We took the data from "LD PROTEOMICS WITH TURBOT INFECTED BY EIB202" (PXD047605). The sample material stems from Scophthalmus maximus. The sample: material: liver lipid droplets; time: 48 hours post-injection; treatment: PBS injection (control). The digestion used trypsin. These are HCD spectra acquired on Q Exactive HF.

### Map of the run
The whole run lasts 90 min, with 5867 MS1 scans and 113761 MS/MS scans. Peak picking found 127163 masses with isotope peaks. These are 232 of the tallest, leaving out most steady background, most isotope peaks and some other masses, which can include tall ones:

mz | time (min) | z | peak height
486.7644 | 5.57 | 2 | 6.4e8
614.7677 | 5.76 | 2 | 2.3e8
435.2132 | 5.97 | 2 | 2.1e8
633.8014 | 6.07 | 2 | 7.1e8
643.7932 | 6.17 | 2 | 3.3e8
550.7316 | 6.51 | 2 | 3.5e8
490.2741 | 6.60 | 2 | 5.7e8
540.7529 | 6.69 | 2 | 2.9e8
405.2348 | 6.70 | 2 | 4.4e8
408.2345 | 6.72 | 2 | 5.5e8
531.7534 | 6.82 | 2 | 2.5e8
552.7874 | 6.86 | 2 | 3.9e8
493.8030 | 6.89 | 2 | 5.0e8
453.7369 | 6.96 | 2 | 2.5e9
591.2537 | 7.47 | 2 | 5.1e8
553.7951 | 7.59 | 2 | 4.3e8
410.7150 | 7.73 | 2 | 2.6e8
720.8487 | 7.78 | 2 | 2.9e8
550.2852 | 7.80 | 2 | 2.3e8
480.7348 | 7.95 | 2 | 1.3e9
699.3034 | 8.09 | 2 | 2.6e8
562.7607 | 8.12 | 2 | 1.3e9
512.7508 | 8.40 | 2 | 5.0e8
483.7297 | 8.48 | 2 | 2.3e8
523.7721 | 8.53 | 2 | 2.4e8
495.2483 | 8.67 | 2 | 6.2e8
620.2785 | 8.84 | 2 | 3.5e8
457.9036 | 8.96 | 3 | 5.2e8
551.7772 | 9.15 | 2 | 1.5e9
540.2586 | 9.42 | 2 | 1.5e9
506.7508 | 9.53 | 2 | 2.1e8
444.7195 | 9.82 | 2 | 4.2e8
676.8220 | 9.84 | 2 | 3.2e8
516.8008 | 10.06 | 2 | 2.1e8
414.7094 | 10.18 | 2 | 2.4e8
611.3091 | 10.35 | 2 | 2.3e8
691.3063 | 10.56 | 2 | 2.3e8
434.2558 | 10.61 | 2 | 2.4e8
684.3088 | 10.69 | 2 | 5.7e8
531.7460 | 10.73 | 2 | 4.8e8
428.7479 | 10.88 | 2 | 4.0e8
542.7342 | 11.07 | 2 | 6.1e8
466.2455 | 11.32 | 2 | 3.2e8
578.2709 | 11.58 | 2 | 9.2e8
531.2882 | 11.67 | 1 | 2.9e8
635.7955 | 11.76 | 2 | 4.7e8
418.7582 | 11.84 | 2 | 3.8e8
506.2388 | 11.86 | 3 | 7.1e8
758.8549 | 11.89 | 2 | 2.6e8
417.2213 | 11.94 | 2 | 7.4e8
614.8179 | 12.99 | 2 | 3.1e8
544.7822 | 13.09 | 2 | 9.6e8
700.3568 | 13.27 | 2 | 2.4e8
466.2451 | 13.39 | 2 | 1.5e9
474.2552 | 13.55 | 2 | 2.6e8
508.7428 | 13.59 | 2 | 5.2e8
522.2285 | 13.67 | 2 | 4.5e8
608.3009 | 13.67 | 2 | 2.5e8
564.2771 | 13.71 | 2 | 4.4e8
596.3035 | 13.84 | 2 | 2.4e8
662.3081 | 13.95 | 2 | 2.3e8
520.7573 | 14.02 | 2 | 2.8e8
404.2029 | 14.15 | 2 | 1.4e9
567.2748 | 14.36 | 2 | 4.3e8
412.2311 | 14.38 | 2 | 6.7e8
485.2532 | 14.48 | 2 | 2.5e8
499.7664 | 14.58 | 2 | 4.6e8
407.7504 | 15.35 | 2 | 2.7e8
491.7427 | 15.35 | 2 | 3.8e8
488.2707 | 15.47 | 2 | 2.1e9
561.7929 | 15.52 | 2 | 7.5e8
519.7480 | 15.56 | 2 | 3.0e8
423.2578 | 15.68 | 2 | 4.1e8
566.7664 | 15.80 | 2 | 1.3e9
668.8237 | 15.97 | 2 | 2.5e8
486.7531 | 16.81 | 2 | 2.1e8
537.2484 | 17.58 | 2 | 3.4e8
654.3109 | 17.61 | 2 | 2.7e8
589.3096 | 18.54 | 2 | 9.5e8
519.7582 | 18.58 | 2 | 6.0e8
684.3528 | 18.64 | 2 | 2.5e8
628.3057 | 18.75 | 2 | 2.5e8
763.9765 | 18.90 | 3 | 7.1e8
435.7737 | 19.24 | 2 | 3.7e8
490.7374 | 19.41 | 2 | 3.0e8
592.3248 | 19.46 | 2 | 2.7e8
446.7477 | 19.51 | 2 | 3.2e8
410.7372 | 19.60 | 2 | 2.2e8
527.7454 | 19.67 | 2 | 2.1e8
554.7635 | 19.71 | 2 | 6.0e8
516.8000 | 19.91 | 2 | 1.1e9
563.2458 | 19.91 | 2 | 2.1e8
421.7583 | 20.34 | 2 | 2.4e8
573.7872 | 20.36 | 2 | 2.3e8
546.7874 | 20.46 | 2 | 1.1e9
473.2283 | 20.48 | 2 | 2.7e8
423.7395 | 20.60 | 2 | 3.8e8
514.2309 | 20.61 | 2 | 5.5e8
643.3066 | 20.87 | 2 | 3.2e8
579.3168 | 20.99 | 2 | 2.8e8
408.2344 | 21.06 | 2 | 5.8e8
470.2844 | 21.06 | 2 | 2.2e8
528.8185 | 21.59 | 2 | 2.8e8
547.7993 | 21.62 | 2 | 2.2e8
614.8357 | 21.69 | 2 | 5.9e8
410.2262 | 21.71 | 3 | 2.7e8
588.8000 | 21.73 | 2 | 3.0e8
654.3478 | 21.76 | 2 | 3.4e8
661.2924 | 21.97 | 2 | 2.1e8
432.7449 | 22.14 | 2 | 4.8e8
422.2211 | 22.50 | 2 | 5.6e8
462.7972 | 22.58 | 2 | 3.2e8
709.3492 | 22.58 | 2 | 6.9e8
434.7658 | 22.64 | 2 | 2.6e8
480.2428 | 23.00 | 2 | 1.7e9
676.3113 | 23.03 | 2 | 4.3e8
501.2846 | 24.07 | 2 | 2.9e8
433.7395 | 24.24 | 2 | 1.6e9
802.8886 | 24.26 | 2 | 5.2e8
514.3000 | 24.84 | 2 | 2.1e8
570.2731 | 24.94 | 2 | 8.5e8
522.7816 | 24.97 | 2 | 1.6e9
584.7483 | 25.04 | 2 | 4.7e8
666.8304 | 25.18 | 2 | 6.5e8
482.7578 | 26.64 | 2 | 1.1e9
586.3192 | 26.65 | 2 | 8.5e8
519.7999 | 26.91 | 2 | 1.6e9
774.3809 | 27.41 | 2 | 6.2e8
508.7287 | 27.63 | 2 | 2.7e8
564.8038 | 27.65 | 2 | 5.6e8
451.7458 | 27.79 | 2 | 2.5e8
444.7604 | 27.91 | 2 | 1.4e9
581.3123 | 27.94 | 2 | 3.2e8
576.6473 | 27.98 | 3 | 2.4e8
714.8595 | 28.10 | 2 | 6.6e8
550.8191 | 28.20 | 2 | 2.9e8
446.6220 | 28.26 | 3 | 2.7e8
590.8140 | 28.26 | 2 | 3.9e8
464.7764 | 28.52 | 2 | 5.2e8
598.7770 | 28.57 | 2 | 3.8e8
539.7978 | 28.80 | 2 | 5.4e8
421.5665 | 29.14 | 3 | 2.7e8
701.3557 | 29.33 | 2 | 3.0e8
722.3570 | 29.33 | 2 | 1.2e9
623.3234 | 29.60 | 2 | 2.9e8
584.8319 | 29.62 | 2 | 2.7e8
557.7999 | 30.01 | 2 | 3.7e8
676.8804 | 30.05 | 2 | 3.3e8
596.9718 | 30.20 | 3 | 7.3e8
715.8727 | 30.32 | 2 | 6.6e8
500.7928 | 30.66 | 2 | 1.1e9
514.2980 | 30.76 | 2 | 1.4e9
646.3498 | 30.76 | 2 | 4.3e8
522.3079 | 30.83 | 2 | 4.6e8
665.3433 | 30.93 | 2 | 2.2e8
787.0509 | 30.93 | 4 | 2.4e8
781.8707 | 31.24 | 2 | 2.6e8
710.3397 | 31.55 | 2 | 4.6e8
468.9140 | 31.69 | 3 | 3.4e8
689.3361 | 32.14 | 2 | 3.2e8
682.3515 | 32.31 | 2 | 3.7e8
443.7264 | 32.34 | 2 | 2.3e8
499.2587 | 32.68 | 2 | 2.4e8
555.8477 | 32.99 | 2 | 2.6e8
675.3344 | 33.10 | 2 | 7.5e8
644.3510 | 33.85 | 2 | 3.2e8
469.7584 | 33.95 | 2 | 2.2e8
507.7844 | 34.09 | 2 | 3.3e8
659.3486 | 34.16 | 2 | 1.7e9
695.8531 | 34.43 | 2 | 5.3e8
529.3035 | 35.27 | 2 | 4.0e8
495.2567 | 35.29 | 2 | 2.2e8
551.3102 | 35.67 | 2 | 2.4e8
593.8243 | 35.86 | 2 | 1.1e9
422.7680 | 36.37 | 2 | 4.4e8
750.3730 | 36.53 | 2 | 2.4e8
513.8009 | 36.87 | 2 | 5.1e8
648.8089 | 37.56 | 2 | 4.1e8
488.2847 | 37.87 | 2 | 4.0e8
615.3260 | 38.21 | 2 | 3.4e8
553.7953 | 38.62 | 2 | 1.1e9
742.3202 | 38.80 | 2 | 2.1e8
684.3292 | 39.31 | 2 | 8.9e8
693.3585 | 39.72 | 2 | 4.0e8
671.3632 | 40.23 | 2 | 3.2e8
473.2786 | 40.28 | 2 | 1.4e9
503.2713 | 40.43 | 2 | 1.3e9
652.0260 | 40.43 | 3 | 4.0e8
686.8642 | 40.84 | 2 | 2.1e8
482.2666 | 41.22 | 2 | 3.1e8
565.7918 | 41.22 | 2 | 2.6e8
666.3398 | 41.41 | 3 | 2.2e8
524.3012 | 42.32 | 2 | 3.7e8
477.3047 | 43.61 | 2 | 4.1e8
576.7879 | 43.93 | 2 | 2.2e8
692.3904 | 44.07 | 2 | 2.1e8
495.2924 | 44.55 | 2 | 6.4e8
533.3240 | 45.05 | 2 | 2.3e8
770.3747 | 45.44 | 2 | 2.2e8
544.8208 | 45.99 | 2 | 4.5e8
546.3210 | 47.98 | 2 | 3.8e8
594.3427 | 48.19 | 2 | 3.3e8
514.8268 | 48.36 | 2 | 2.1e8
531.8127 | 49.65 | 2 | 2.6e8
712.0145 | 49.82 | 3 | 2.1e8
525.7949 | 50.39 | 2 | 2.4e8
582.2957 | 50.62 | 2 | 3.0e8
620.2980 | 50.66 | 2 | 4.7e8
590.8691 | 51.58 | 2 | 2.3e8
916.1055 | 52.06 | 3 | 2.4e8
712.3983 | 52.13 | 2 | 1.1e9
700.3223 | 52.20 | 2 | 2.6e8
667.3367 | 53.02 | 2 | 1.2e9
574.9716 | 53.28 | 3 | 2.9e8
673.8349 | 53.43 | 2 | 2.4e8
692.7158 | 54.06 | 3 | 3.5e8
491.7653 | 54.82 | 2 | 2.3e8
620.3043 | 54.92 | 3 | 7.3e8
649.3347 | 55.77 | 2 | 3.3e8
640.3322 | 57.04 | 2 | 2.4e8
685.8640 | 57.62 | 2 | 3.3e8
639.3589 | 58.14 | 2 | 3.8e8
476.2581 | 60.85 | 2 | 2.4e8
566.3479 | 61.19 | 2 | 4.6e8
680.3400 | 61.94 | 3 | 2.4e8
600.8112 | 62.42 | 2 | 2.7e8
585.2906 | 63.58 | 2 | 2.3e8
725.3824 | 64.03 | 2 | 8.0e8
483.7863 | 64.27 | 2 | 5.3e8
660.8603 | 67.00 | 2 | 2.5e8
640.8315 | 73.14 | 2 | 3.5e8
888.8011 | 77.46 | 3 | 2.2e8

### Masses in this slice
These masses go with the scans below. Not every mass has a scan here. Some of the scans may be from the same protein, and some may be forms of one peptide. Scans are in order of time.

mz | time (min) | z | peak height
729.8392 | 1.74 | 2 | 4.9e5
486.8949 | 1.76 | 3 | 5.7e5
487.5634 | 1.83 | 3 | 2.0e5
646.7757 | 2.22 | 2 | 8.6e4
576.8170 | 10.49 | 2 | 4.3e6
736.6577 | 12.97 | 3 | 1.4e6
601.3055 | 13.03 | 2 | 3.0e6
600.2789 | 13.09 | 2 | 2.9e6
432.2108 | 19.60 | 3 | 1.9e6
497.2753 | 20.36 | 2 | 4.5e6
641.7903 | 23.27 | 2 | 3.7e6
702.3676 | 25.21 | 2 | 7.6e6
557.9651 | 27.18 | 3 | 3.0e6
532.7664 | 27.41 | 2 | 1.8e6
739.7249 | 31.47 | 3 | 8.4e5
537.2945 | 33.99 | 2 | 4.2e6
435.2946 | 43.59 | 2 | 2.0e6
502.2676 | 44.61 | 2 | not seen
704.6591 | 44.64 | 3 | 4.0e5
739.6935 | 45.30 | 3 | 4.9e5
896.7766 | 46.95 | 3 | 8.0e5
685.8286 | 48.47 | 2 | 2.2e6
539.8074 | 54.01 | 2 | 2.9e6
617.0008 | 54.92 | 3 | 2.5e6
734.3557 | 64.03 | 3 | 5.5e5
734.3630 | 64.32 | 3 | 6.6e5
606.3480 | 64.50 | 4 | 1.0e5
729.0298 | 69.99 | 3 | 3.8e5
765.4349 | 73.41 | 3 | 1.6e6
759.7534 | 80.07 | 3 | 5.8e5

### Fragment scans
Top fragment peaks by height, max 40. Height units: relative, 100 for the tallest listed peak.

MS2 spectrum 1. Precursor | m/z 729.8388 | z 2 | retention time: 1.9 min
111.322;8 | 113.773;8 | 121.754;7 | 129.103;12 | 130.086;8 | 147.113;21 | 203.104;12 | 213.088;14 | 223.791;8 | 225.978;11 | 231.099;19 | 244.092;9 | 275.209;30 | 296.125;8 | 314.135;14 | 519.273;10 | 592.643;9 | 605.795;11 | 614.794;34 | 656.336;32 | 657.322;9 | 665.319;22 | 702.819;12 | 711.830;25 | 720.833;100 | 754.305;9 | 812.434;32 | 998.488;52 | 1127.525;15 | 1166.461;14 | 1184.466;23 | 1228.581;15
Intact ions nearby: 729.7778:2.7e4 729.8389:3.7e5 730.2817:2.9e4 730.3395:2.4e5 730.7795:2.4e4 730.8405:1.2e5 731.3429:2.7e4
Likeliest peptide: ETTEGEGVHEDKK, confident
Protein: FERM domain-containing protein (F2P81_023925, A0A6A4RSZ5)
Marked peaks:
y1-H2O 129.103
y1-NH3 130.086
y1 147.113
a2 203.104
b2-H2O 213.088
b2 231.099
int GEG 244.092
y2 275.209
b3-H2O 314.135
y4 519.273
y11-H2O^2 605.795
y11^2 614.794
y5 656.336
y12^2 665.319
prec-H2O^2 720.833
y7 812.434
y9 998.488
y10 1127.525
b11-H2O 1166.461
b11 1184.466
y11 1228.581

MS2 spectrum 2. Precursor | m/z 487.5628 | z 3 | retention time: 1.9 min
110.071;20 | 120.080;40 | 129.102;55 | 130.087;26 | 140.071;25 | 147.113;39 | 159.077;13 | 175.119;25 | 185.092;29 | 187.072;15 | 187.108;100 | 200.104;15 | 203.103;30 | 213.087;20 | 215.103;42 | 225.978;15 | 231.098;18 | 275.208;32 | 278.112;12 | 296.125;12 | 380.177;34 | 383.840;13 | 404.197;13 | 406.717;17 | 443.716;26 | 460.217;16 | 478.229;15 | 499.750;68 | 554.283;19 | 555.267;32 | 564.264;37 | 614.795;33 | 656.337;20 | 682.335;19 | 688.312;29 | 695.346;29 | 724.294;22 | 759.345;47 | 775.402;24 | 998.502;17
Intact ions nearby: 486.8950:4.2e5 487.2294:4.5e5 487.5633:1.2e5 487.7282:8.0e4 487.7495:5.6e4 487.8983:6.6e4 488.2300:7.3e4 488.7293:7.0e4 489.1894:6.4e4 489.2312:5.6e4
Likeliest peptide: ETTEGEGVHEDKK as its M+2 isotope, confident
Protein: FERM domain-containing protein (F2P81_023925, A0A6A4RSZ5)
Marked peaks:
Imm-H 110.071
y1-H2O 129.102
y1-NH3 130.087
y1 147.113
int EG-CO 159.077
int EG 187.072
y3-NH3^2 187.108
a2 203.103
b2-H2O 213.087
b2 231.098
y2 275.208
y7^2 406.717
y9^2 499.750
y10-H2O^2 555.267
y11^2 614.795
y5 656.337

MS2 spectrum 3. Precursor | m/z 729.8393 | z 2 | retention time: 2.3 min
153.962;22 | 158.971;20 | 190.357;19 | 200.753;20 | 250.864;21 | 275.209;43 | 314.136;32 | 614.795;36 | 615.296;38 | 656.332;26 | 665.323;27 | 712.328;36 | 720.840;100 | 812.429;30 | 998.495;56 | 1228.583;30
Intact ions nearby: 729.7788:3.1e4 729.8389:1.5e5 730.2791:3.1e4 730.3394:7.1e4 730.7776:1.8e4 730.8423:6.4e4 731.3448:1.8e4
The same precursor as scan 1 and at about the same time. Recurring here: scan 1's y2, y5, y7, y9, y11, y11^2 and y12^2.
Likeliest peptide: ETTEGEGVHEDKK, confident
Protein: FERM domain-containing protein (F2P81_023925, A0A6A4RSZ5)
Marked peaks:
y2 275.209
b3-H2O 314.136
y11^2 614.795
y11^2+i 615.296
y5 656.332
y12^2 665.323
prec-H2O^2 720.840
y7 812.429
y9 998.495
y11 1228.583

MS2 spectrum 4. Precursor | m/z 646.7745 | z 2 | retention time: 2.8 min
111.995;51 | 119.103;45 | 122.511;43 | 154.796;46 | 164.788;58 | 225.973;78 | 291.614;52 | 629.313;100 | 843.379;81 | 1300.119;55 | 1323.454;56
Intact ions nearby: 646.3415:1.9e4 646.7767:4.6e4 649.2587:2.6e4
Likeliest peptide: unidentified

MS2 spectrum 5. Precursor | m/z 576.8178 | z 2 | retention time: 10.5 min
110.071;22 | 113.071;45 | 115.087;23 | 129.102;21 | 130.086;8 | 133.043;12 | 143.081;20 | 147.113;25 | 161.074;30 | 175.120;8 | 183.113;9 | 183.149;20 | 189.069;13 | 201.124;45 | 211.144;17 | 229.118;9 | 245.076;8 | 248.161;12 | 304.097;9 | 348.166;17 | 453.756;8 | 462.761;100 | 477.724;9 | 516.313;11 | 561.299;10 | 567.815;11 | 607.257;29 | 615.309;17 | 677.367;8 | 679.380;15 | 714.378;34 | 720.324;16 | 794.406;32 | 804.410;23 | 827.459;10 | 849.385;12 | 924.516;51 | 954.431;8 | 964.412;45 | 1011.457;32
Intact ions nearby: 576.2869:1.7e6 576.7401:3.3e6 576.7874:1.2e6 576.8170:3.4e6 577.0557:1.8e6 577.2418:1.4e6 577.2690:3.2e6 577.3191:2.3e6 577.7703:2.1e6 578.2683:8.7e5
Likeliest peptide: EVPIVHTETK, confident
Protein: FERM domain-containing protein (F2P81_023925, A0A6A4RSZ5)
Marked peaks:
Imm-H 110.071
y1-H2O 129.102
y1-NH3 130.086
y1 147.113
int PI-CO 183.149
a2 201.124
int PI 211.144
b2 229.118
y2 248.161
y8-H2O^2 453.756
y8^2 462.761
prec-H2O^2 567.815
y5 615.309
y6 714.378
y7 827.459
y8 924.516

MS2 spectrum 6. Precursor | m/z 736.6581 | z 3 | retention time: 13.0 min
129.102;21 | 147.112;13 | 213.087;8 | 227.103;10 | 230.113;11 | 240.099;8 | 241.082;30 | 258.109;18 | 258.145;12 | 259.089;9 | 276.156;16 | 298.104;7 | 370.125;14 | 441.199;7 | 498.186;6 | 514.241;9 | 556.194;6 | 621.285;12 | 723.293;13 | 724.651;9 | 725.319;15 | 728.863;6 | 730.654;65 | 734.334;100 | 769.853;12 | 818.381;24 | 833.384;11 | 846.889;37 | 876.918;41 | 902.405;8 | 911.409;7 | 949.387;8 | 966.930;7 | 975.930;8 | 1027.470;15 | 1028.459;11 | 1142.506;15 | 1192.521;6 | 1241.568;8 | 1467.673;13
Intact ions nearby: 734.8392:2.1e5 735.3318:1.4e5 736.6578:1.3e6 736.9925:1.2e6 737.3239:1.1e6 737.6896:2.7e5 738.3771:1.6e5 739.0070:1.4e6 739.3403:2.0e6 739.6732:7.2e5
Likeliest peptide: QEEEGPAPEVN[+0.9840]GHAEEVEEK, confident
Protein: FERM domain-containing protein (F2P81_023925, A0A6A4RSZ5)
Marked peaks:
y1-H2O 129.102
y1 147.112
int PE 227.103
a2 230.113
b2-H2O 240.099
b2-NH3 241.082
b2 258.109
y2-H2O 258.145
y2 276.156
b3-NH3 370.125
int PEVN[+0.9840] 441.199
b4-H2O 498.186
y9^2 514.241
b5-NH3 556.194
y11^2 621.285
b7-H2O 723.293
y13-H2O^2 725.319
prec-H2O^3 730.654
y13^2 734.334
y14^2 769.853
y15^2 818.381
y7 833.384
y16^2 846.889
y17^2 911.409
b9-H2O 949.387
y18-H2O^2 966.930
y18^2 975.930
y9 1027.470
y10 1142.506
y11 1241.568
y13 1467.673

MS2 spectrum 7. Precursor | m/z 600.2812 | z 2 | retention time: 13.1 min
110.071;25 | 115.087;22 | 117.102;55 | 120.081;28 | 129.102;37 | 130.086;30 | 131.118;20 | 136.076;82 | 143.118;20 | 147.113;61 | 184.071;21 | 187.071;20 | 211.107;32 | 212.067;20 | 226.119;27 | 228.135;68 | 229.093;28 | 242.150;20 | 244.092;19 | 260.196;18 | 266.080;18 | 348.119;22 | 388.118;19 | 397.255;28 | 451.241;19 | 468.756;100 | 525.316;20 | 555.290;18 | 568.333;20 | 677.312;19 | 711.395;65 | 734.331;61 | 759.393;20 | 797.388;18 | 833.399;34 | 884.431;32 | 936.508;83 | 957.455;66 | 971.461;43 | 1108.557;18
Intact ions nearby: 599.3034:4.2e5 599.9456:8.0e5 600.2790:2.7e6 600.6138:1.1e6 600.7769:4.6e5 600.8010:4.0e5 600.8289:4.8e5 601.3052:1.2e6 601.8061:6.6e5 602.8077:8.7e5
Likeliest peptide: NNSSNQNFFK, probable
Protein: General vesicular transport factor p115 (SMAX5B_011550, A0A2U9BP60)
Marked peaks:
Imm-F 120.081
y1-H2O 129.102
y1-NH3 130.086
y1 147.113
b2-NH3 212.067
b2 229.093
y4 555.290
y6 797.388
y7 884.431
y8 971.461

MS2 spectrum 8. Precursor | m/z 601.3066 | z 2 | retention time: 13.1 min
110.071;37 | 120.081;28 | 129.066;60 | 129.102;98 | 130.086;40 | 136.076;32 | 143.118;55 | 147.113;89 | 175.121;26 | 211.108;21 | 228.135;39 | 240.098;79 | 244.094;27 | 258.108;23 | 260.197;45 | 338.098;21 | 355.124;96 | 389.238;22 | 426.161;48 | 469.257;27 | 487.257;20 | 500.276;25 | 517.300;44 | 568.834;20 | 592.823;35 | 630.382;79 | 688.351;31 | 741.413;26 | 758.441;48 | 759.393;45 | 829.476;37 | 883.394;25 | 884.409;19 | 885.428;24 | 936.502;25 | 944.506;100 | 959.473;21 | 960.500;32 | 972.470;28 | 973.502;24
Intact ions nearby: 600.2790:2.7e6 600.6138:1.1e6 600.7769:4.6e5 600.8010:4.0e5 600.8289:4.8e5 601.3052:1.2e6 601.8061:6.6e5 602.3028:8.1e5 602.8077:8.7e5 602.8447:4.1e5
Likeliest peptide: EQDAQIQELK, confident
Protein: General vesicular transport factor p115 (SMAX5B_011550, A0A2U9BP60)
Marked peaks:
y1-H2O 129.102
y1-NH3 130.086
y1 147.113
b2-H2O 240.098
int QD 244.094
b2 258.108
y2 260.197
b3-H2O 355.124
y3 389.238
b4-H2O 426.161
y4-NH3 500.276
y4 517.300
y5 630.382
y6-NH3 741.413
y6 758.441
y7 829.476
y8 944.506

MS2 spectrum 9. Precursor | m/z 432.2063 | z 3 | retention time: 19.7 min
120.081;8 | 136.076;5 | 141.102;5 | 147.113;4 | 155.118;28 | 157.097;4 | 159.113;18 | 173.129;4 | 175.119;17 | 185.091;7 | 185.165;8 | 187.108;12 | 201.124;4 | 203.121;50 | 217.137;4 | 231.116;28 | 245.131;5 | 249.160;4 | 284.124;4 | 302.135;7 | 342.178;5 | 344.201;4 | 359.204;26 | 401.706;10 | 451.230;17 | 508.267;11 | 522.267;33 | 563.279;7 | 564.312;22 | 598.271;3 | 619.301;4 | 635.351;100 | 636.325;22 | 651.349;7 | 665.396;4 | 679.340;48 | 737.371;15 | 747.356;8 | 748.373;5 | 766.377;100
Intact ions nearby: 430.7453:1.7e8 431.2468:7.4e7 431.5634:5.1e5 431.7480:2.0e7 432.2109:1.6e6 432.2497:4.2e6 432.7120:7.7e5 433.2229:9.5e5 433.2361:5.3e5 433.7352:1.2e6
Likeliest peptide: VC[+57.0215]VENHSFFR, possible
Protein: FERM domain-containing protein (F2P81_023925, A0A6A4RSZ5), if the peptide is right
Marked peaks:
Imm-F 120.081
y1 175.119
y9^2 598.271

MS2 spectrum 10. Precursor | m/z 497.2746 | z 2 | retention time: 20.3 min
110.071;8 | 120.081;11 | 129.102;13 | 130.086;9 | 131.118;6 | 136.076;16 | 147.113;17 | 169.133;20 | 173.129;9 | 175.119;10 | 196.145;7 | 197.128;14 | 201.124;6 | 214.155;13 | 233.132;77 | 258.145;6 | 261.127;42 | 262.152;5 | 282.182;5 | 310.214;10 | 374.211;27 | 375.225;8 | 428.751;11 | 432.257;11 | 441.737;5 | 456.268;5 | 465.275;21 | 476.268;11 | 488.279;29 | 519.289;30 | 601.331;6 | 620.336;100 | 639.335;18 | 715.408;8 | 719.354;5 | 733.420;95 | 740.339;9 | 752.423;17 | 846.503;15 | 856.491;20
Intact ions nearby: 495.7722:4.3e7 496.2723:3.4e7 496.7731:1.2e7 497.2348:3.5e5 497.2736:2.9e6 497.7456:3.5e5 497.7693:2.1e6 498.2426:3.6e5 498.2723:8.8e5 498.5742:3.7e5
Likeliest peptide: M[+15.9949]LLTSGISR, confident
Protein: General vesicular transport factor p115 (SMAX5B_011550, A0A2U9BP60)
Marked peaks:
int IS-CO 173.129
y1 175.119
b2-CH4SO 197.128
int IS 201.124
a2 233.132
int SGI 258.145
b2 261.127
y2 262.152
b3-CH4SO 310.214
b3 374.211
y4 432.257
prec-CH4SO^2 465.275
y5 519.289
y6 620.336
y7-H2O 715.408
y7 733.420
y8 846.503

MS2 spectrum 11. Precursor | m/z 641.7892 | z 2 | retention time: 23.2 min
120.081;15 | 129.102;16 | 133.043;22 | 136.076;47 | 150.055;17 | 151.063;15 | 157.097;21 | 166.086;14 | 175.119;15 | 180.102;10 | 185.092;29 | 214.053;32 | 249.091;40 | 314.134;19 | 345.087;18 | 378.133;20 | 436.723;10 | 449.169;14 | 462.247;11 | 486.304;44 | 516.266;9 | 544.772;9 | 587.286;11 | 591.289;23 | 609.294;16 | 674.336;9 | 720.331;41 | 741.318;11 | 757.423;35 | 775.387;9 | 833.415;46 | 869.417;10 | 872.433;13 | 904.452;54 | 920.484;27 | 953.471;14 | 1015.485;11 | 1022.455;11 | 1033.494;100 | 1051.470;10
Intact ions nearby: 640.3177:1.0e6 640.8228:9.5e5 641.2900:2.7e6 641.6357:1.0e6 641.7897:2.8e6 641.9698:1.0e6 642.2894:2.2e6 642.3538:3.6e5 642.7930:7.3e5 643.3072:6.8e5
Likeliest peptide: DSC[+57.0215]YDGVPITR, probable
Protein: General vesicular transport factor p115 (SMAX5B_011550, A0A2U9BP60)
Marked peaks:
Imm-C(cam) 133.043
Imm-Y 136.076
y1 175.119
b3-H2O 345.087
y4 486.304
y7 757.423
y8 920.484

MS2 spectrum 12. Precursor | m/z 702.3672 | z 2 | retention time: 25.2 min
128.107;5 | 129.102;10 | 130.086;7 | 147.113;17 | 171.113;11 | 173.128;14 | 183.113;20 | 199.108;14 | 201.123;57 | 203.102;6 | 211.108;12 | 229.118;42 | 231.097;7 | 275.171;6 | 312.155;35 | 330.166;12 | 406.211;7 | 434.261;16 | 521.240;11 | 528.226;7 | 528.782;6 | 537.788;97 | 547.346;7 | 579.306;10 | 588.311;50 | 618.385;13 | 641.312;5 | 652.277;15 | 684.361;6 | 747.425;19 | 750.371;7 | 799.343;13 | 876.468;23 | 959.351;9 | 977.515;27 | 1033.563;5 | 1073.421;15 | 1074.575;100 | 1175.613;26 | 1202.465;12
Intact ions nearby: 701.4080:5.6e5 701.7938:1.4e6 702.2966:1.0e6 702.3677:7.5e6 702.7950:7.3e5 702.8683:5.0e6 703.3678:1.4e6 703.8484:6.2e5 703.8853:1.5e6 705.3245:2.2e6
Likeliest peptide: EVTPTEEAISTVK, confident
Protein: FERM domain-containing protein (F2P81_023925, A0A6A4RSZ5)
Marked peaks:
y1-H2O 129.102
y1-NH3 130.086
y1 147.113
int TP-CO 171.113
int TP 199.108
a2 201.123
int TE-CO 203.102
b2-H2O 211.108
b2 229.118
int TE 231.097
b3-H2O 312.155
b3 330.166
y4 434.261
int PTEEA 528.226
y10-H2O^2 528.782
y10^2 537.788
y5 547.346
y11-H2O^2 579.306
y11^2 588.311
y6 618.385
int PTEEAI 641.312
y7 747.425
y8 876.468
y9 977.515
y10 1074.575
y11 1175.613

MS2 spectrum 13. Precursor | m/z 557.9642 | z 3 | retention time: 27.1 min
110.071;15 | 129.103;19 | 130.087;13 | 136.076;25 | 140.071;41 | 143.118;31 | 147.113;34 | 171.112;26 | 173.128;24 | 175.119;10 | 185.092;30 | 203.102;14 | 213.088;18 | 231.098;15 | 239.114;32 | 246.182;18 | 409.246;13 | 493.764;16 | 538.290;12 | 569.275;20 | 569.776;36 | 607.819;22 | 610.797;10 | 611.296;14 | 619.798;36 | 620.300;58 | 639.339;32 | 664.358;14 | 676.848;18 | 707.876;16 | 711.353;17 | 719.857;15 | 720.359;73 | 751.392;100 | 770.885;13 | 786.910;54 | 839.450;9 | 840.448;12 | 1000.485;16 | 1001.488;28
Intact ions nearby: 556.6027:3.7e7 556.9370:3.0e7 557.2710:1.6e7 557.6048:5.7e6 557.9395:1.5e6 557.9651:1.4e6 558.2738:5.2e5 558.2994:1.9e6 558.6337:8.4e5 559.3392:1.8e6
Likeliest peptide: VASSLIDRPAPNFER, confident
Protein: FERM domain-containing protein (F2P81_023925, A0A6A4RSZ5)
Marked peaks:
a2 143.118
b2 171.112
y1 175.119
y8^2 493.764
y10^2 607.819
y11^2 664.358
y12^2 707.876
y13^2 751.392
y14^2 786.910
Probable co-eluting peptide: ETSLTHC[+57.0215]SLTEYVK, 3+, precursor 556.60. Ions: y1 147.113, b2 231.098, y2 246.182, y3 409.246, y4 538.290, y5 639.339, y7 839.450

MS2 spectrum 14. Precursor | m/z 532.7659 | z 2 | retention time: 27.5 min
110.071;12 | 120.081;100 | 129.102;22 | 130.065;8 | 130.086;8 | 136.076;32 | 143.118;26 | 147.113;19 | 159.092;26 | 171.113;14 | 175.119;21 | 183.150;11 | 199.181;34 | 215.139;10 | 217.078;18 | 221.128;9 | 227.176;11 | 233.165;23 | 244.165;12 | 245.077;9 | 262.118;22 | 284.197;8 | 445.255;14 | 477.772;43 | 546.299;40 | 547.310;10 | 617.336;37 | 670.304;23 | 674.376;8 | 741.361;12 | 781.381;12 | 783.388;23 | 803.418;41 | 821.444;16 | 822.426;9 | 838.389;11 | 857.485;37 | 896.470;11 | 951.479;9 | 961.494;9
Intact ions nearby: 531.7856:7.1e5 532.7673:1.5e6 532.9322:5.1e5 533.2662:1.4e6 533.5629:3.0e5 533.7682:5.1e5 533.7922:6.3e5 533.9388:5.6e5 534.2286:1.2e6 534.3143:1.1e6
Likeliest peptide: not identified

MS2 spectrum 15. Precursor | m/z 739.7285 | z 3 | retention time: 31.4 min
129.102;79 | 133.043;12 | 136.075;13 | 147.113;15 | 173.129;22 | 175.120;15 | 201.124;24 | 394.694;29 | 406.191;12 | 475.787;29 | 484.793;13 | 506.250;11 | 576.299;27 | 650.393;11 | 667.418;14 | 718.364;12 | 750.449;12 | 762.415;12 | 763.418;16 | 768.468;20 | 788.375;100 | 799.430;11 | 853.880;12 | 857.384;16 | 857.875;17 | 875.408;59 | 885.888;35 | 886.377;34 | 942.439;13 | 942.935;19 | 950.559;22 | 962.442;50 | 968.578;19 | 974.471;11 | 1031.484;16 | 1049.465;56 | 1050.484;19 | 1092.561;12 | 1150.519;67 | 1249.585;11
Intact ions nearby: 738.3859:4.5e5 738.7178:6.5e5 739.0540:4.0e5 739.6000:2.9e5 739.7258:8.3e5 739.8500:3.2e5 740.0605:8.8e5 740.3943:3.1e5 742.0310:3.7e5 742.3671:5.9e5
Likeliest peptide: ATKPGLVTVTVTSSSPDGLSGDK, confident
Protein: FERM domain-containing protein (F2P81_023925, A0A6A4RSZ5)
Marked peaks:
y1-H2O 129.102
y1 147.113
int VT-CO 173.129
int VT 201.124
y8^2 394.694
y4 406.191
b10-H2O^2 475.787
b10^2 484.793
y6 576.299
b7-NH3 650.393
b7 667.418
b8-H2O 750.449
b8 768.468
y8 788.375
y9 875.408
b10-H2O 950.559
y10 962.442
b10 968.578
y11 1049.465
y12 1150.519
y13 1249.585

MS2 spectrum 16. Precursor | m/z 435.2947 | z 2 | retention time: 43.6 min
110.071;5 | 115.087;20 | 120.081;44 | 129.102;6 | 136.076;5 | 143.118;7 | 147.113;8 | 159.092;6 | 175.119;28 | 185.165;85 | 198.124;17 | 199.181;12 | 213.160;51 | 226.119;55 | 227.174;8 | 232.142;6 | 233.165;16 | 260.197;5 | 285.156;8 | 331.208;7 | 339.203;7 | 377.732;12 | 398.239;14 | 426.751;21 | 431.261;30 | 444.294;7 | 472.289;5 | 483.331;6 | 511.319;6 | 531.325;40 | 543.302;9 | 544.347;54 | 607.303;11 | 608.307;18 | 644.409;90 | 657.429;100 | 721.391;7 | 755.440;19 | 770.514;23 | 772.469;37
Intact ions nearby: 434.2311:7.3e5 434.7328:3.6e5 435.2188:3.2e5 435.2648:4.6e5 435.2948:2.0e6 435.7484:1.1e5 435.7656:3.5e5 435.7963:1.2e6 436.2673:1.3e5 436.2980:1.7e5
Likeliest peptide: VLILGNLK, confident
Protein: General vesicular transport factor p115 (SMAX5B_011550, A0A2U9BP60)
Marked peaks:
y1-H2O 129.102
y1 147.113
a2 185.165
b2 213.160
y2 260.197
int LGN 285.156
int ILGN 398.239
y4 431.261
y5 544.347
y6 657.429
y7 770.514

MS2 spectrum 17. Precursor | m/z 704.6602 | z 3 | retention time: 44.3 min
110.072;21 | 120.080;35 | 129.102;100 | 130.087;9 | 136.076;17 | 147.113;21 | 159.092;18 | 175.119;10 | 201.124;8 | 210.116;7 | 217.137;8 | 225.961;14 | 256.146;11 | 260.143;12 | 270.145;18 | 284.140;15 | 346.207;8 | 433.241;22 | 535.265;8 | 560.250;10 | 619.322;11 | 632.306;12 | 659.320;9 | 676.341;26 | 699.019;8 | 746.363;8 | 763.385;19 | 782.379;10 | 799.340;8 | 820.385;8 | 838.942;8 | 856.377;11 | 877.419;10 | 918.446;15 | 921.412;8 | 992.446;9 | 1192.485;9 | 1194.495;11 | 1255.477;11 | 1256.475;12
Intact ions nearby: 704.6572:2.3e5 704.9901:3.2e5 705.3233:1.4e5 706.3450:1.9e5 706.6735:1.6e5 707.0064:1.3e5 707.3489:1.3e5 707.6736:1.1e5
Likeliest peptide: MKPWFEVSDDNSGWSAQK, probable
Protein: General vesicular transport factor p115 (SMAX5B_011550, A0A2U9BP60)
Marked peaks:
Imm-F 120.080
y1-H2O 129.102
y1-NH3 130.087
y1 147.113
Imm-W 159.092
b2 260.143
y3 346.207
y4 433.241
int PWFE 560.250
y5 619.322
y6-NH3 659.320
y6 676.341
y7 763.385
y8 877.419
b7 918.446
y9 992.446
y11 1194.495

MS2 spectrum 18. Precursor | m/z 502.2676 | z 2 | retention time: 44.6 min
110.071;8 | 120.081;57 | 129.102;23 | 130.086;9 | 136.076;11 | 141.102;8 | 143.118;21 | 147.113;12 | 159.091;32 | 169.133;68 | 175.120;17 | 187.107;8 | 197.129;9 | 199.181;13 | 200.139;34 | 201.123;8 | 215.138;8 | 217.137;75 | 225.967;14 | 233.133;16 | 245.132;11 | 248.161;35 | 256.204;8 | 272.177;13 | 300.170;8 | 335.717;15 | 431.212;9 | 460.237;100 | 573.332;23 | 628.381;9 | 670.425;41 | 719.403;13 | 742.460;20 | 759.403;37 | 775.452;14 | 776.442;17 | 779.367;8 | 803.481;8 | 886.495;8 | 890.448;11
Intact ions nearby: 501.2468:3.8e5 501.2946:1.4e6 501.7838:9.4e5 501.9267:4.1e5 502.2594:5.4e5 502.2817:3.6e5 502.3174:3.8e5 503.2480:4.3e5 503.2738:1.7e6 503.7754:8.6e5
Likeliest peptide: IMWIPDTK, confident
Protein: DDB1- and CUL4-associated factor 7 (SMAX5B_011127, A0A2U9CUH3)
Marked peaks:
y1-H2O 129.102
y1-NH3 130.086
y1 147.113
Imm-W 159.091
a2 217.137
b2 245.132
y2 248.161
int WI-CO 272.177
int WI 300.170
b3 431.212
y4 460.237
y6 759.403
y7 890.448

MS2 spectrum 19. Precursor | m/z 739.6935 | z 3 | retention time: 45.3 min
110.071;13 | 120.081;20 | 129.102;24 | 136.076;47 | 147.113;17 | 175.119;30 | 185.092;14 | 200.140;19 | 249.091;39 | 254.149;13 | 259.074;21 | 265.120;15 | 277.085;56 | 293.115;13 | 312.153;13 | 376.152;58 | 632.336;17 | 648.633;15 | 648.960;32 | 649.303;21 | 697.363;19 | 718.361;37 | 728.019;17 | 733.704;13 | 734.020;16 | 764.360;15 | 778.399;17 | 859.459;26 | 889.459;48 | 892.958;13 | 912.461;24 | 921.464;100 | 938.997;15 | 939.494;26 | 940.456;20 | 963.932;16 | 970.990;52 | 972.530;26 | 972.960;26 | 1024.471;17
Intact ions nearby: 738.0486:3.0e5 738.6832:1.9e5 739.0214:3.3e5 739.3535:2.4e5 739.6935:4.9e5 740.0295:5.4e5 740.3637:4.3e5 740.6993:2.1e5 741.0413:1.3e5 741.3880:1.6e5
Likeliest peptide: M[+15.9949]EVGTQAM[+15.9949]DHLINILQTDR, probable
Protein: General vesicular transport factor p115 (SMAX5B_011550, A0A2U9BP60)
Marked peaks:
Imm-H 110.071
y1 175.119
a2 249.091
b2-H2O 259.074
b2 277.085
b3-CH4SO 312.153
b3 376.152
y5 632.336
prec-CH4SO^3 718.361
prec-NH3^3 734.020
y13^2 778.399
y7 859.459
y16-CH4SO^2 889.459
y15^2 892.958
y16-H2O^2 912.461
y16^2 921.464
y17-CH4SO^2 938.997
y17-CH4SO^2+i 939.494
y17^2 970.990
y8 972.530

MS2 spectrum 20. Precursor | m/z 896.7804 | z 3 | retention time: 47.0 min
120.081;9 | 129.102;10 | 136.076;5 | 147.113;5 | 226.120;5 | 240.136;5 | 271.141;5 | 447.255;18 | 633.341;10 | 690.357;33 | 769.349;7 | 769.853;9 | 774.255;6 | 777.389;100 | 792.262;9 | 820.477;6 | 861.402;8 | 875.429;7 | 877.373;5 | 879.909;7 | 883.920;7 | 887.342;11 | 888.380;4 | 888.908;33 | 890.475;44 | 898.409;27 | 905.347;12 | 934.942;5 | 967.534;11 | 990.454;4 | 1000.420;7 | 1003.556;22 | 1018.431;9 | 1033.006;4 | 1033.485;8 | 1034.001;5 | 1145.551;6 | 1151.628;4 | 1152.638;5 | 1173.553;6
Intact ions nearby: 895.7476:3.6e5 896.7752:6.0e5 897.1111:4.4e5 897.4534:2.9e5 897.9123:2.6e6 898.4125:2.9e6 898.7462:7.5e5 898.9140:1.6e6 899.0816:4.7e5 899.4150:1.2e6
Likeliest peptide: AAQKPQPVFPSPEQM[+15.9949]LFDHEFTK, probable
Protein: General vesicular transport factor p115 (SMAX5B_011550, A0A2U9BP60)
Marked peaks:
Imm-F 120.081
y1-H2O 129.102
y1 147.113
b5-NH3^2 240.136
b3 271.141
y12^2 769.349
y12^2+i 769.853
b8 820.477
y14^2 861.402
y15^2 934.942
b9 967.534
y17^2 1033.006
y19^2 1145.551
b11 1151.628
b11+i 1152.638

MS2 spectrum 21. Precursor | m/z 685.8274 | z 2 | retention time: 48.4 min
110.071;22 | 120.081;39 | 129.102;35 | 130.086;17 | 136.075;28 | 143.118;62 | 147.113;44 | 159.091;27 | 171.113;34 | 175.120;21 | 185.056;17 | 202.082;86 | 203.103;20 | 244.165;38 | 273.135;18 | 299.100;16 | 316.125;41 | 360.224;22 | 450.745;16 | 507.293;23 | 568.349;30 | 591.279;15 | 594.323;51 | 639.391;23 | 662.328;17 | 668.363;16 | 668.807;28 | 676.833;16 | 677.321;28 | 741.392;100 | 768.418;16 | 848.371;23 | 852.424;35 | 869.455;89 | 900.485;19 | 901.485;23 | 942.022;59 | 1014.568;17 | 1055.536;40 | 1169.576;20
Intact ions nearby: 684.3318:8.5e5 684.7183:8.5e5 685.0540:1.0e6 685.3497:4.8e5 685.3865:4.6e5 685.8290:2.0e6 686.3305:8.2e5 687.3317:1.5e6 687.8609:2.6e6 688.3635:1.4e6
Likeliest peptide: SNNWQFSFNVK, confident
Protein: FERM domain-containing protein (F2P81_023925, A0A6A4RSZ5)
Marked peaks:
Imm-F 120.081
y1-H2O 129.102
y1-NH3 130.086
y1 147.113
Imm-W 159.091
b2-NH3 185.056
b2 202.082
b3-NH3 299.100
b3 316.125
y3 360.224
y4 507.293
y5 594.323
prec-NH3^2 677.321
y6 741.392
y7-NH3 852.424
y7 869.455
y8 1055.536
y9 1169.576

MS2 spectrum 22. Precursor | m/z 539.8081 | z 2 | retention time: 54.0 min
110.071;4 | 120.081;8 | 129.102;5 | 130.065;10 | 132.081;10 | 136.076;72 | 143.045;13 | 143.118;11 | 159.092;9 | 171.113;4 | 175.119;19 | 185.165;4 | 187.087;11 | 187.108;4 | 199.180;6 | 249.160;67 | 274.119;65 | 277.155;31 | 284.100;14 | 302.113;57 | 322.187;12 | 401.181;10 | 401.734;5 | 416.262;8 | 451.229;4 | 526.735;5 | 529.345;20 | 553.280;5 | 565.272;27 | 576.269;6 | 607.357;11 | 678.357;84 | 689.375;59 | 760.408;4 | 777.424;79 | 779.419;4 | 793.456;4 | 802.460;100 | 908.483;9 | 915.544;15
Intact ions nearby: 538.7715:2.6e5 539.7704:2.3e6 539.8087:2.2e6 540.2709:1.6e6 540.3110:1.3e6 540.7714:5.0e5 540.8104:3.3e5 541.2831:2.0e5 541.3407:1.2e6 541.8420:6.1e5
Likeliest peptide: YLLC[+57.0215]LQLR, confident
Protein: FERM domain-containing protein (F2P81_023925, A0A6A4RSZ5)
Marked peaks:
Imm-Y 136.076
y1 175.119
a2 249.160
b2 277.155
y6^2 401.734
y3 416.262
y4 529.345
y5 689.375
y6 802.460
y7 915.544
Probable co-eluting peptide: DWVLNEFR, 2+, precursor 539.77. Ions: b2 302.113, y2 322.187, b3 401.181, y3 451.229, y4 565.272, y5 678.357, y6 777.424

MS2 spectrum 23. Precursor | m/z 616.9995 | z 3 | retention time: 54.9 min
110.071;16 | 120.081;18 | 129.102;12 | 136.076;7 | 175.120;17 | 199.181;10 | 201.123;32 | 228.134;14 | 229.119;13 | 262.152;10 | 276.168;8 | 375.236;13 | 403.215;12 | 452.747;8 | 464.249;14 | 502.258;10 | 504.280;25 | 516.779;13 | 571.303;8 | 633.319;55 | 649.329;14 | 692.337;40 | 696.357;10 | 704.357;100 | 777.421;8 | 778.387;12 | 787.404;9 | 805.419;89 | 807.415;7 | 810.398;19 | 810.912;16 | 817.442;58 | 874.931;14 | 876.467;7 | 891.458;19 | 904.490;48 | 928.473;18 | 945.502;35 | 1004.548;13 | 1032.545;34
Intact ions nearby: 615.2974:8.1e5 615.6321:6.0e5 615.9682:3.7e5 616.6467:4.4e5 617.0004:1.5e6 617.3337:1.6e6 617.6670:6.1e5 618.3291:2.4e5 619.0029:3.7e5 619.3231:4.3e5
Likeliest peptide: VASHPAEIVQLAEEISR, confident
Protein: FERM domain-containing protein (F2P81_023925, A0A6A4RSZ5)
Marked peaks:
Imm-H 110.071
y1 175.120
int IS 201.123
int VQ 228.134
y2 262.152
y3 375.236
b8^2 403.215
b9^2 452.747
y8-H2O^2 464.249
y4 504.280
b10^2 516.779
y5 633.319
b7 692.337
y6 704.357
a8 777.421
b8-H2O 787.404
b8 805.419
y7 817.442
b9 904.490
y8-NH3 928.473
y8 945.502
a10 1004.548
b10 1032.545

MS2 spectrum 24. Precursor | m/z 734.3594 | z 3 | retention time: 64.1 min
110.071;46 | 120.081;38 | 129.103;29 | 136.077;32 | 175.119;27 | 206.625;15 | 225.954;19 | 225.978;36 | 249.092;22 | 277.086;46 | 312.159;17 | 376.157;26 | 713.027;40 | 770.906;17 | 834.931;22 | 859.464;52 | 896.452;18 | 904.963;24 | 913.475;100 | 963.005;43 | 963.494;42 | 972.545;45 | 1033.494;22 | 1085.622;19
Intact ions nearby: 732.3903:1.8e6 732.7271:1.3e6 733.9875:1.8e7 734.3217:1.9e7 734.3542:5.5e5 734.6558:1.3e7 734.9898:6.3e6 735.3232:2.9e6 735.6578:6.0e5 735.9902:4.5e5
Relative to scan 19, the neutral mass is about 16.00 Da lighter. Shared peaks include scan 19's b2, b3, y1, y7 and y8. Moved by the same mass, divided by the ion's charge: scan 19's y16^2 to 913.475, y17^2 to 963.005.
Likeliest peptide: M[+15.9949]EVGTQAMDHLINILQTDR, probable
Protein: General vesicular transport factor p115 (SMAX5B_011550, A0A2U9BP60)
Marked peaks:
Imm-H 110.071
y1 175.119
a2 249.092
b2 277.086
b3-CH4SO 312.159
b3 376.157
prec-CH4SO^3 713.027
y7 859.464
y16-NH3^2 904.963
y16^2 913.475
y17^2 963.005
y8 972.545
y9 1085.622

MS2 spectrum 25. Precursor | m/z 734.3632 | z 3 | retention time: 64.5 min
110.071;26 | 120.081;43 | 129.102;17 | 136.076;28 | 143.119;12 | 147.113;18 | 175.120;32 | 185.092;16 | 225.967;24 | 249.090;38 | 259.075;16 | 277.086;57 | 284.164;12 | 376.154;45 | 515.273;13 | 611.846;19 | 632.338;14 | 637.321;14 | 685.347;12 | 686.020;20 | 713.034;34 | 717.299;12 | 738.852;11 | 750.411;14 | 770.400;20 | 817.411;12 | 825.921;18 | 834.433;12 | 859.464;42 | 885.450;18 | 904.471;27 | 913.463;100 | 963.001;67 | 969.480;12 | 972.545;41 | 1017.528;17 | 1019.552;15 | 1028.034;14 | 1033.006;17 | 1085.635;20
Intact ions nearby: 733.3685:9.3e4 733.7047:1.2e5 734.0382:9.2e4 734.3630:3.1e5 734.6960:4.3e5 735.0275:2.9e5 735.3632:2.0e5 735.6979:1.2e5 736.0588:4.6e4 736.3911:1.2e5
Same precursor as scan 24 and at about the same time. Shared peaks include scan 24's b2, b3, y1, y7, y8, y9, y16^2 and y17^2.
Likeliest peptide: M[+15.9949]EVGTQAMDHLINILQTDR, confident
Protein: General vesicular transport factor p115 (SMAX5B_011550, A0A2U9BP60)
Marked peaks:
Imm-H 110.071
y1 175.120
a2 249.090
b2-H2O 259.075
b2 277.086
b3 376.154
y10^2 611.846
y5 632.338
y18^3 685.347
prec-CH4SO^3 713.034
y13^2 770.400
y14-NH3^2 825.921
y14^2 834.433
y7 859.464
y16-H2O^2 904.471
y16^2 913.463
y17^2 963.001
y8 972.545
y9 1085.635

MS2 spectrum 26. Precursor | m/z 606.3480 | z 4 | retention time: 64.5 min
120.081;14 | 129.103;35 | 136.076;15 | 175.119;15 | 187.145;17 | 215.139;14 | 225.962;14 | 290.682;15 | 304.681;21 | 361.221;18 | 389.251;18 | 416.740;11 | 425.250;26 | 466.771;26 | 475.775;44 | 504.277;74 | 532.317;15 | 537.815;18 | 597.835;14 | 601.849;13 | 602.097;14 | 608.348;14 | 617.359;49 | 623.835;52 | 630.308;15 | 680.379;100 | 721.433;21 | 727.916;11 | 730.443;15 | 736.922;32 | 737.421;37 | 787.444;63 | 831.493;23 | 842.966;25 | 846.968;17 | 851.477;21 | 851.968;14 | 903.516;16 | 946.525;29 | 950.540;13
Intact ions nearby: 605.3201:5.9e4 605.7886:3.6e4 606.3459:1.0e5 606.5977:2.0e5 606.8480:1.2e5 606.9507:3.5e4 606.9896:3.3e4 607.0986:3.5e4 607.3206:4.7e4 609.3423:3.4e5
Likeliest peptide: KQHTLLQTLLGDKDTLIDTLR, confident
Protein: General vesicular transport factor p115 (SMAX5B_011550, A0A2U9BP60)
Marked peaks:
y1 175.119
int TL-CO 187.145
int TL 215.139
b5^2 304.681
b6^2 361.221
y3 389.251
b7-NH3^2 416.740
b7^2 425.250
b8-H2O^2 466.771
b8^2 475.775
y4 504.277
b9^2 532.317
y9^2 537.815
prec-H2O^4 601.849
prec-NH3^4 602.097
b5 608.348
y5 617.359
y11^2 623.835
y12^2 680.379
b6 721.433
y13-H2O^2 727.916
y6 730.443
y13^2 736.922
y13^2+i 737.421
y14^2 787.444
y7 831.493
y15-NH3^2 842.966
b15^2 846.968
y15^2 851.477
b16^2 903.516
y8 946.525
b8 950.540

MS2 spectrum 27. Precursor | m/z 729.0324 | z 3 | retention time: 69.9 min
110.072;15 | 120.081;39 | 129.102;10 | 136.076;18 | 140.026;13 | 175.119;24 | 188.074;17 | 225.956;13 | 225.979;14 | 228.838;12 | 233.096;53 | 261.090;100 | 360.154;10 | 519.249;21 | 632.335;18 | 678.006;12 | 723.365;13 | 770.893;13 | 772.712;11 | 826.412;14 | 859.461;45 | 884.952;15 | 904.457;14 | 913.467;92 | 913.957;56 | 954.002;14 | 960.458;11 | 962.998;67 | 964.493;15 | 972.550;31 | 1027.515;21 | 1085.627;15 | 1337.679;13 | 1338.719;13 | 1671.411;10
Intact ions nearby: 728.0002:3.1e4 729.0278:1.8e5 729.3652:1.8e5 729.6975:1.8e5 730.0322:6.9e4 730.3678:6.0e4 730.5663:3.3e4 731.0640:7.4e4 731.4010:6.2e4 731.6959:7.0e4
Relative to scan 24, this peptide measures about 15.98 Da lighter. The peaks in common include scan 24's y1, y7, y8, y9, y16^2 and y17^2.
Likeliest peptide: MEVGTQAMDHLINILQTDR, confident
Protein: General vesicular transport factor p115 (SMAX5B_011550, A0A2U9BP60)
Marked peaks:
Imm-H 110.072
y1 175.119
a2 233.096
b2 261.090
b3 360.154
y4 519.249
y5 632.335
y7 859.461
y15^2 884.952
y16-H2O^2 904.457
y16^2 913.467
y17-H2O^2 954.002
y17^2 962.998
y8 972.550
y18^2 1027.515
y9 1085.627

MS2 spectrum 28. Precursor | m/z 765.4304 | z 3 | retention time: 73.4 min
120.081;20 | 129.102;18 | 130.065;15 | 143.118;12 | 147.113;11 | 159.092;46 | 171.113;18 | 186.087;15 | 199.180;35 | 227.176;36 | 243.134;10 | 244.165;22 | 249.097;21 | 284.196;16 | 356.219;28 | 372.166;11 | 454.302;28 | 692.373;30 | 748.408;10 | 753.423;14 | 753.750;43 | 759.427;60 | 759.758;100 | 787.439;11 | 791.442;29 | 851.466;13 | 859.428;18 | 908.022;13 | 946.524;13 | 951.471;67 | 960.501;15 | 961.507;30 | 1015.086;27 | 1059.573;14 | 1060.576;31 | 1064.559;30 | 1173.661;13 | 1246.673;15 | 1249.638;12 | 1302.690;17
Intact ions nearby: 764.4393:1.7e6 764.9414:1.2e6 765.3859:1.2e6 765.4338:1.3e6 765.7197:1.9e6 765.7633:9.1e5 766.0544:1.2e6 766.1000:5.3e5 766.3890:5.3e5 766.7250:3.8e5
Relative to scan 26, this peptide measures about 128.09 Da lighter. Shared peaks include that scan's y8, y14^2 and y15^2.
Likeliest peptide: QHTLLQTLLGDKDTLIDTLR, probable
Protein: General vesicular transport factor p115 (SMAX5B_011550, A0A2U9BP60)
Marked peaks:
b2-NH3 249.097
int LLG 284.196
prec-H2O^3 759.427
prec-NH3^3 759.758
y14^2 787.439
y15^2 851.466
y16^2 908.022
y8 946.524
y18^2 1015.086
b19^2 1060.576
y11 1246.673
Probable co-eluting peptide: LLEIVDEYVPLPK, 2+, precursor 764.44. Ions: y1 147.113, b2 227.176, y2 244.165, b3 356.219, y4 454.302, y8 960.501, y9 1059.573

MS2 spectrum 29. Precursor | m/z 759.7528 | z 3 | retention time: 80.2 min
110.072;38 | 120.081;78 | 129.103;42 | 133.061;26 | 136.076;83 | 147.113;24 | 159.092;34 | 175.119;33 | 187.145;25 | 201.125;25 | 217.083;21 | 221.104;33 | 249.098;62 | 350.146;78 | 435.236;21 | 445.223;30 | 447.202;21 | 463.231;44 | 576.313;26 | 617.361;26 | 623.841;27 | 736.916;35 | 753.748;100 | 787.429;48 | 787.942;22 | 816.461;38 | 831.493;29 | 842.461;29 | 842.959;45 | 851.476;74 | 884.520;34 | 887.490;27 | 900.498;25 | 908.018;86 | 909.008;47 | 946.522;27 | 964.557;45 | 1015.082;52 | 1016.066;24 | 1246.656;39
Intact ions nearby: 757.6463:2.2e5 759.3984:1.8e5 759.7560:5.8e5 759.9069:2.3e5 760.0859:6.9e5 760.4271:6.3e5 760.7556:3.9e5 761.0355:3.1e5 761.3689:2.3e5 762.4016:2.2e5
Against scan 28, this peptide measures about 17.03 Da lighter. Shared peaks include scan 28's y8, y11, y15^2, y16^2 and y18^2.
Likeliest peptide: [-17.0265]-QHTLLQTLLGDKDTLIDTLR, confident
Protein: General vesicular transport factor p115 (SMAX5B_011550, A0A2U9BP60)
Marked peaks:
Imm-H 110.072
y1 175.119
int DT 217.083
a2 221.104
b2 249.098
b3 350.146
a4 435.236
b4-H2O 445.223
b4 463.231
b5 576.313
y5 617.361
y11^2 623.841
y13^2 736.916
prec-H2O^3 753.748
y7 831.493
y15-H2O^2 842.461
y15-NH3^2 842.959
y15^2 851.476
b16^2 887.490
b8-H2O 900.498
y16^2 908.018
y8 946.522
y17^2 964.557
y18^2 1015.082
y11 1246.656

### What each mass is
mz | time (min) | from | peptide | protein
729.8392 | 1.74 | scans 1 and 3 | ETTEGEGVHEDKK | FERM domain-containing protein (A0A6A4RSZ5)
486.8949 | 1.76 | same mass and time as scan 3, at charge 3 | ETTEGEGVHEDKK | FERM domain-containing protein (A0A6A4RSZ5)
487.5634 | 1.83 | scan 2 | ETTEGEGVHEDKK as its M+2 isotope | FERM domain-containing protein (A0A6A4RSZ5)
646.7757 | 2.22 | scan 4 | unknown | -
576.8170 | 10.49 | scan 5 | EVPIVHTETK | FERM domain-containing protein (A0A6A4RSZ5)
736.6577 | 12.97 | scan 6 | QEEEGPAPEVN[+0.9840]GHAEEVEEK | FERM domain-containing protein (A0A6A4RSZ5)
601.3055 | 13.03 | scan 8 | EQDAQIQELK | General vesicular transport factor p115 (A0A2U9BP60)
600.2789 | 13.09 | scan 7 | NNSSNQNFFK | General vesicular transport factor p115 (A0A2U9BP60)
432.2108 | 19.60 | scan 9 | VC[+57.0215]VENHSFFR (uncertain) | FERM domain-containing protein (A0A6A4RSZ5), if the peptide is right
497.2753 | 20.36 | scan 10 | M[+15.9949]LLTSGISR | General vesicular transport factor p115 (A0A2U9BP60)
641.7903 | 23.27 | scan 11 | DSC[+57.0215]YDGVPITR | General vesicular transport factor p115 (A0A2U9BP60)
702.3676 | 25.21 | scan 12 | EVTPTEEAISTVK | FERM domain-containing protein (A0A6A4RSZ5)
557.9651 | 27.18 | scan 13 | VASSLIDRPAPNFER | FERM domain-containing protein (A0A6A4RSZ5)
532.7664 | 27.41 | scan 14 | unknown | -
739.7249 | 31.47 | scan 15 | ATKPGLVTVTVTSSSPDGLSGDK | FERM domain-containing protein (A0A6A4RSZ5)
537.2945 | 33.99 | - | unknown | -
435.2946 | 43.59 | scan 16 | VLILGNLK | General vesicular transport factor p115 (A0A2U9BP60)
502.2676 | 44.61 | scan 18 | IMWIPDTK | DDB1- and CUL4-associated factor 7 (A0A2U9CUH3)
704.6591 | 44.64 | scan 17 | MKPWFEVSDDNSGWSAQK | General vesicular transport factor p115 (A0A2U9BP60)
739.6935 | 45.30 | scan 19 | M[+15.9949]EVGTQAM[+15.9949]DHLINILQTDR | General vesicular transport factor p115 (A0A2U9BP60)
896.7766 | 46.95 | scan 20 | AAQKPQPVFPSPEQM[+15.9949]LFDHEFTK | General vesicular transport factor p115 (A0A2U9BP60)
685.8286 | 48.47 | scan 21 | SNNWQFSFNVK | FERM domain-containing protein (A0A6A4RSZ5)
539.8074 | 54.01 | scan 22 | YLLC[+57.0215]LQLR | FERM domain-containing protein (A0A6A4RSZ5)
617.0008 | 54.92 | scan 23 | VASHPAEIVQLAEEISR | FERM domain-containing protein (A0A6A4RSZ5)
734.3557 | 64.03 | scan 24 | M[+15.9949]EVGTQAMDHLINILQTDR | General vesicular transport factor p115 (A0A2U9BP60)
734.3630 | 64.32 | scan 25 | M[+15.9949]EVGTQAMDHLINILQTDR | General vesicular transport factor p115 (A0A2U9BP60)
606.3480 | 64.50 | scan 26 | KQHTLLQTLLGDKDTLIDTLR | General vesicular transport factor p115 (A0A2U9BP60)
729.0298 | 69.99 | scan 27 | MEVGTQAMDHLINILQTDR | General vesicular transport factor p115 (A0A2U9BP60)
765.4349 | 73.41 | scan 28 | QHTLLQTLLGDKDTLIDTLR | General vesicular transport factor p115 (A0A2U9BP60)
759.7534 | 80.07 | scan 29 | [-17.0265]-QHTLLQTLLGDKDTLIDTLR | General vesicular transport factor p115 (A0A2U9BP60)

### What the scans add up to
- Scans 1, 2, 3, 5, 6, 12, 13, 15, 21, 22 and 23: 9 peptides of FERM domain-containing protein (F2P81_023925, A0A6A4RSZ5). These scans cover residues 148-180, 224-236, 339-349, 365-372, 582-596, 654-676, 753-769 and 880-889 of its 991 residues. Scan 9 may belong here too.
- Scans 7, 8, 10, 11, 16, 17, 19, 20, 24, 25, 26, 27, 28 and 29: 10 peptides of General vesicular transport factor p115 (SMAX5B_011550, A0A2U9BP60). These scans cover residues 55-73, 246-255, 263-280, 602-624, 670-679, 754-774, 1002-1012 and 1207-1223 of its 1501 residues.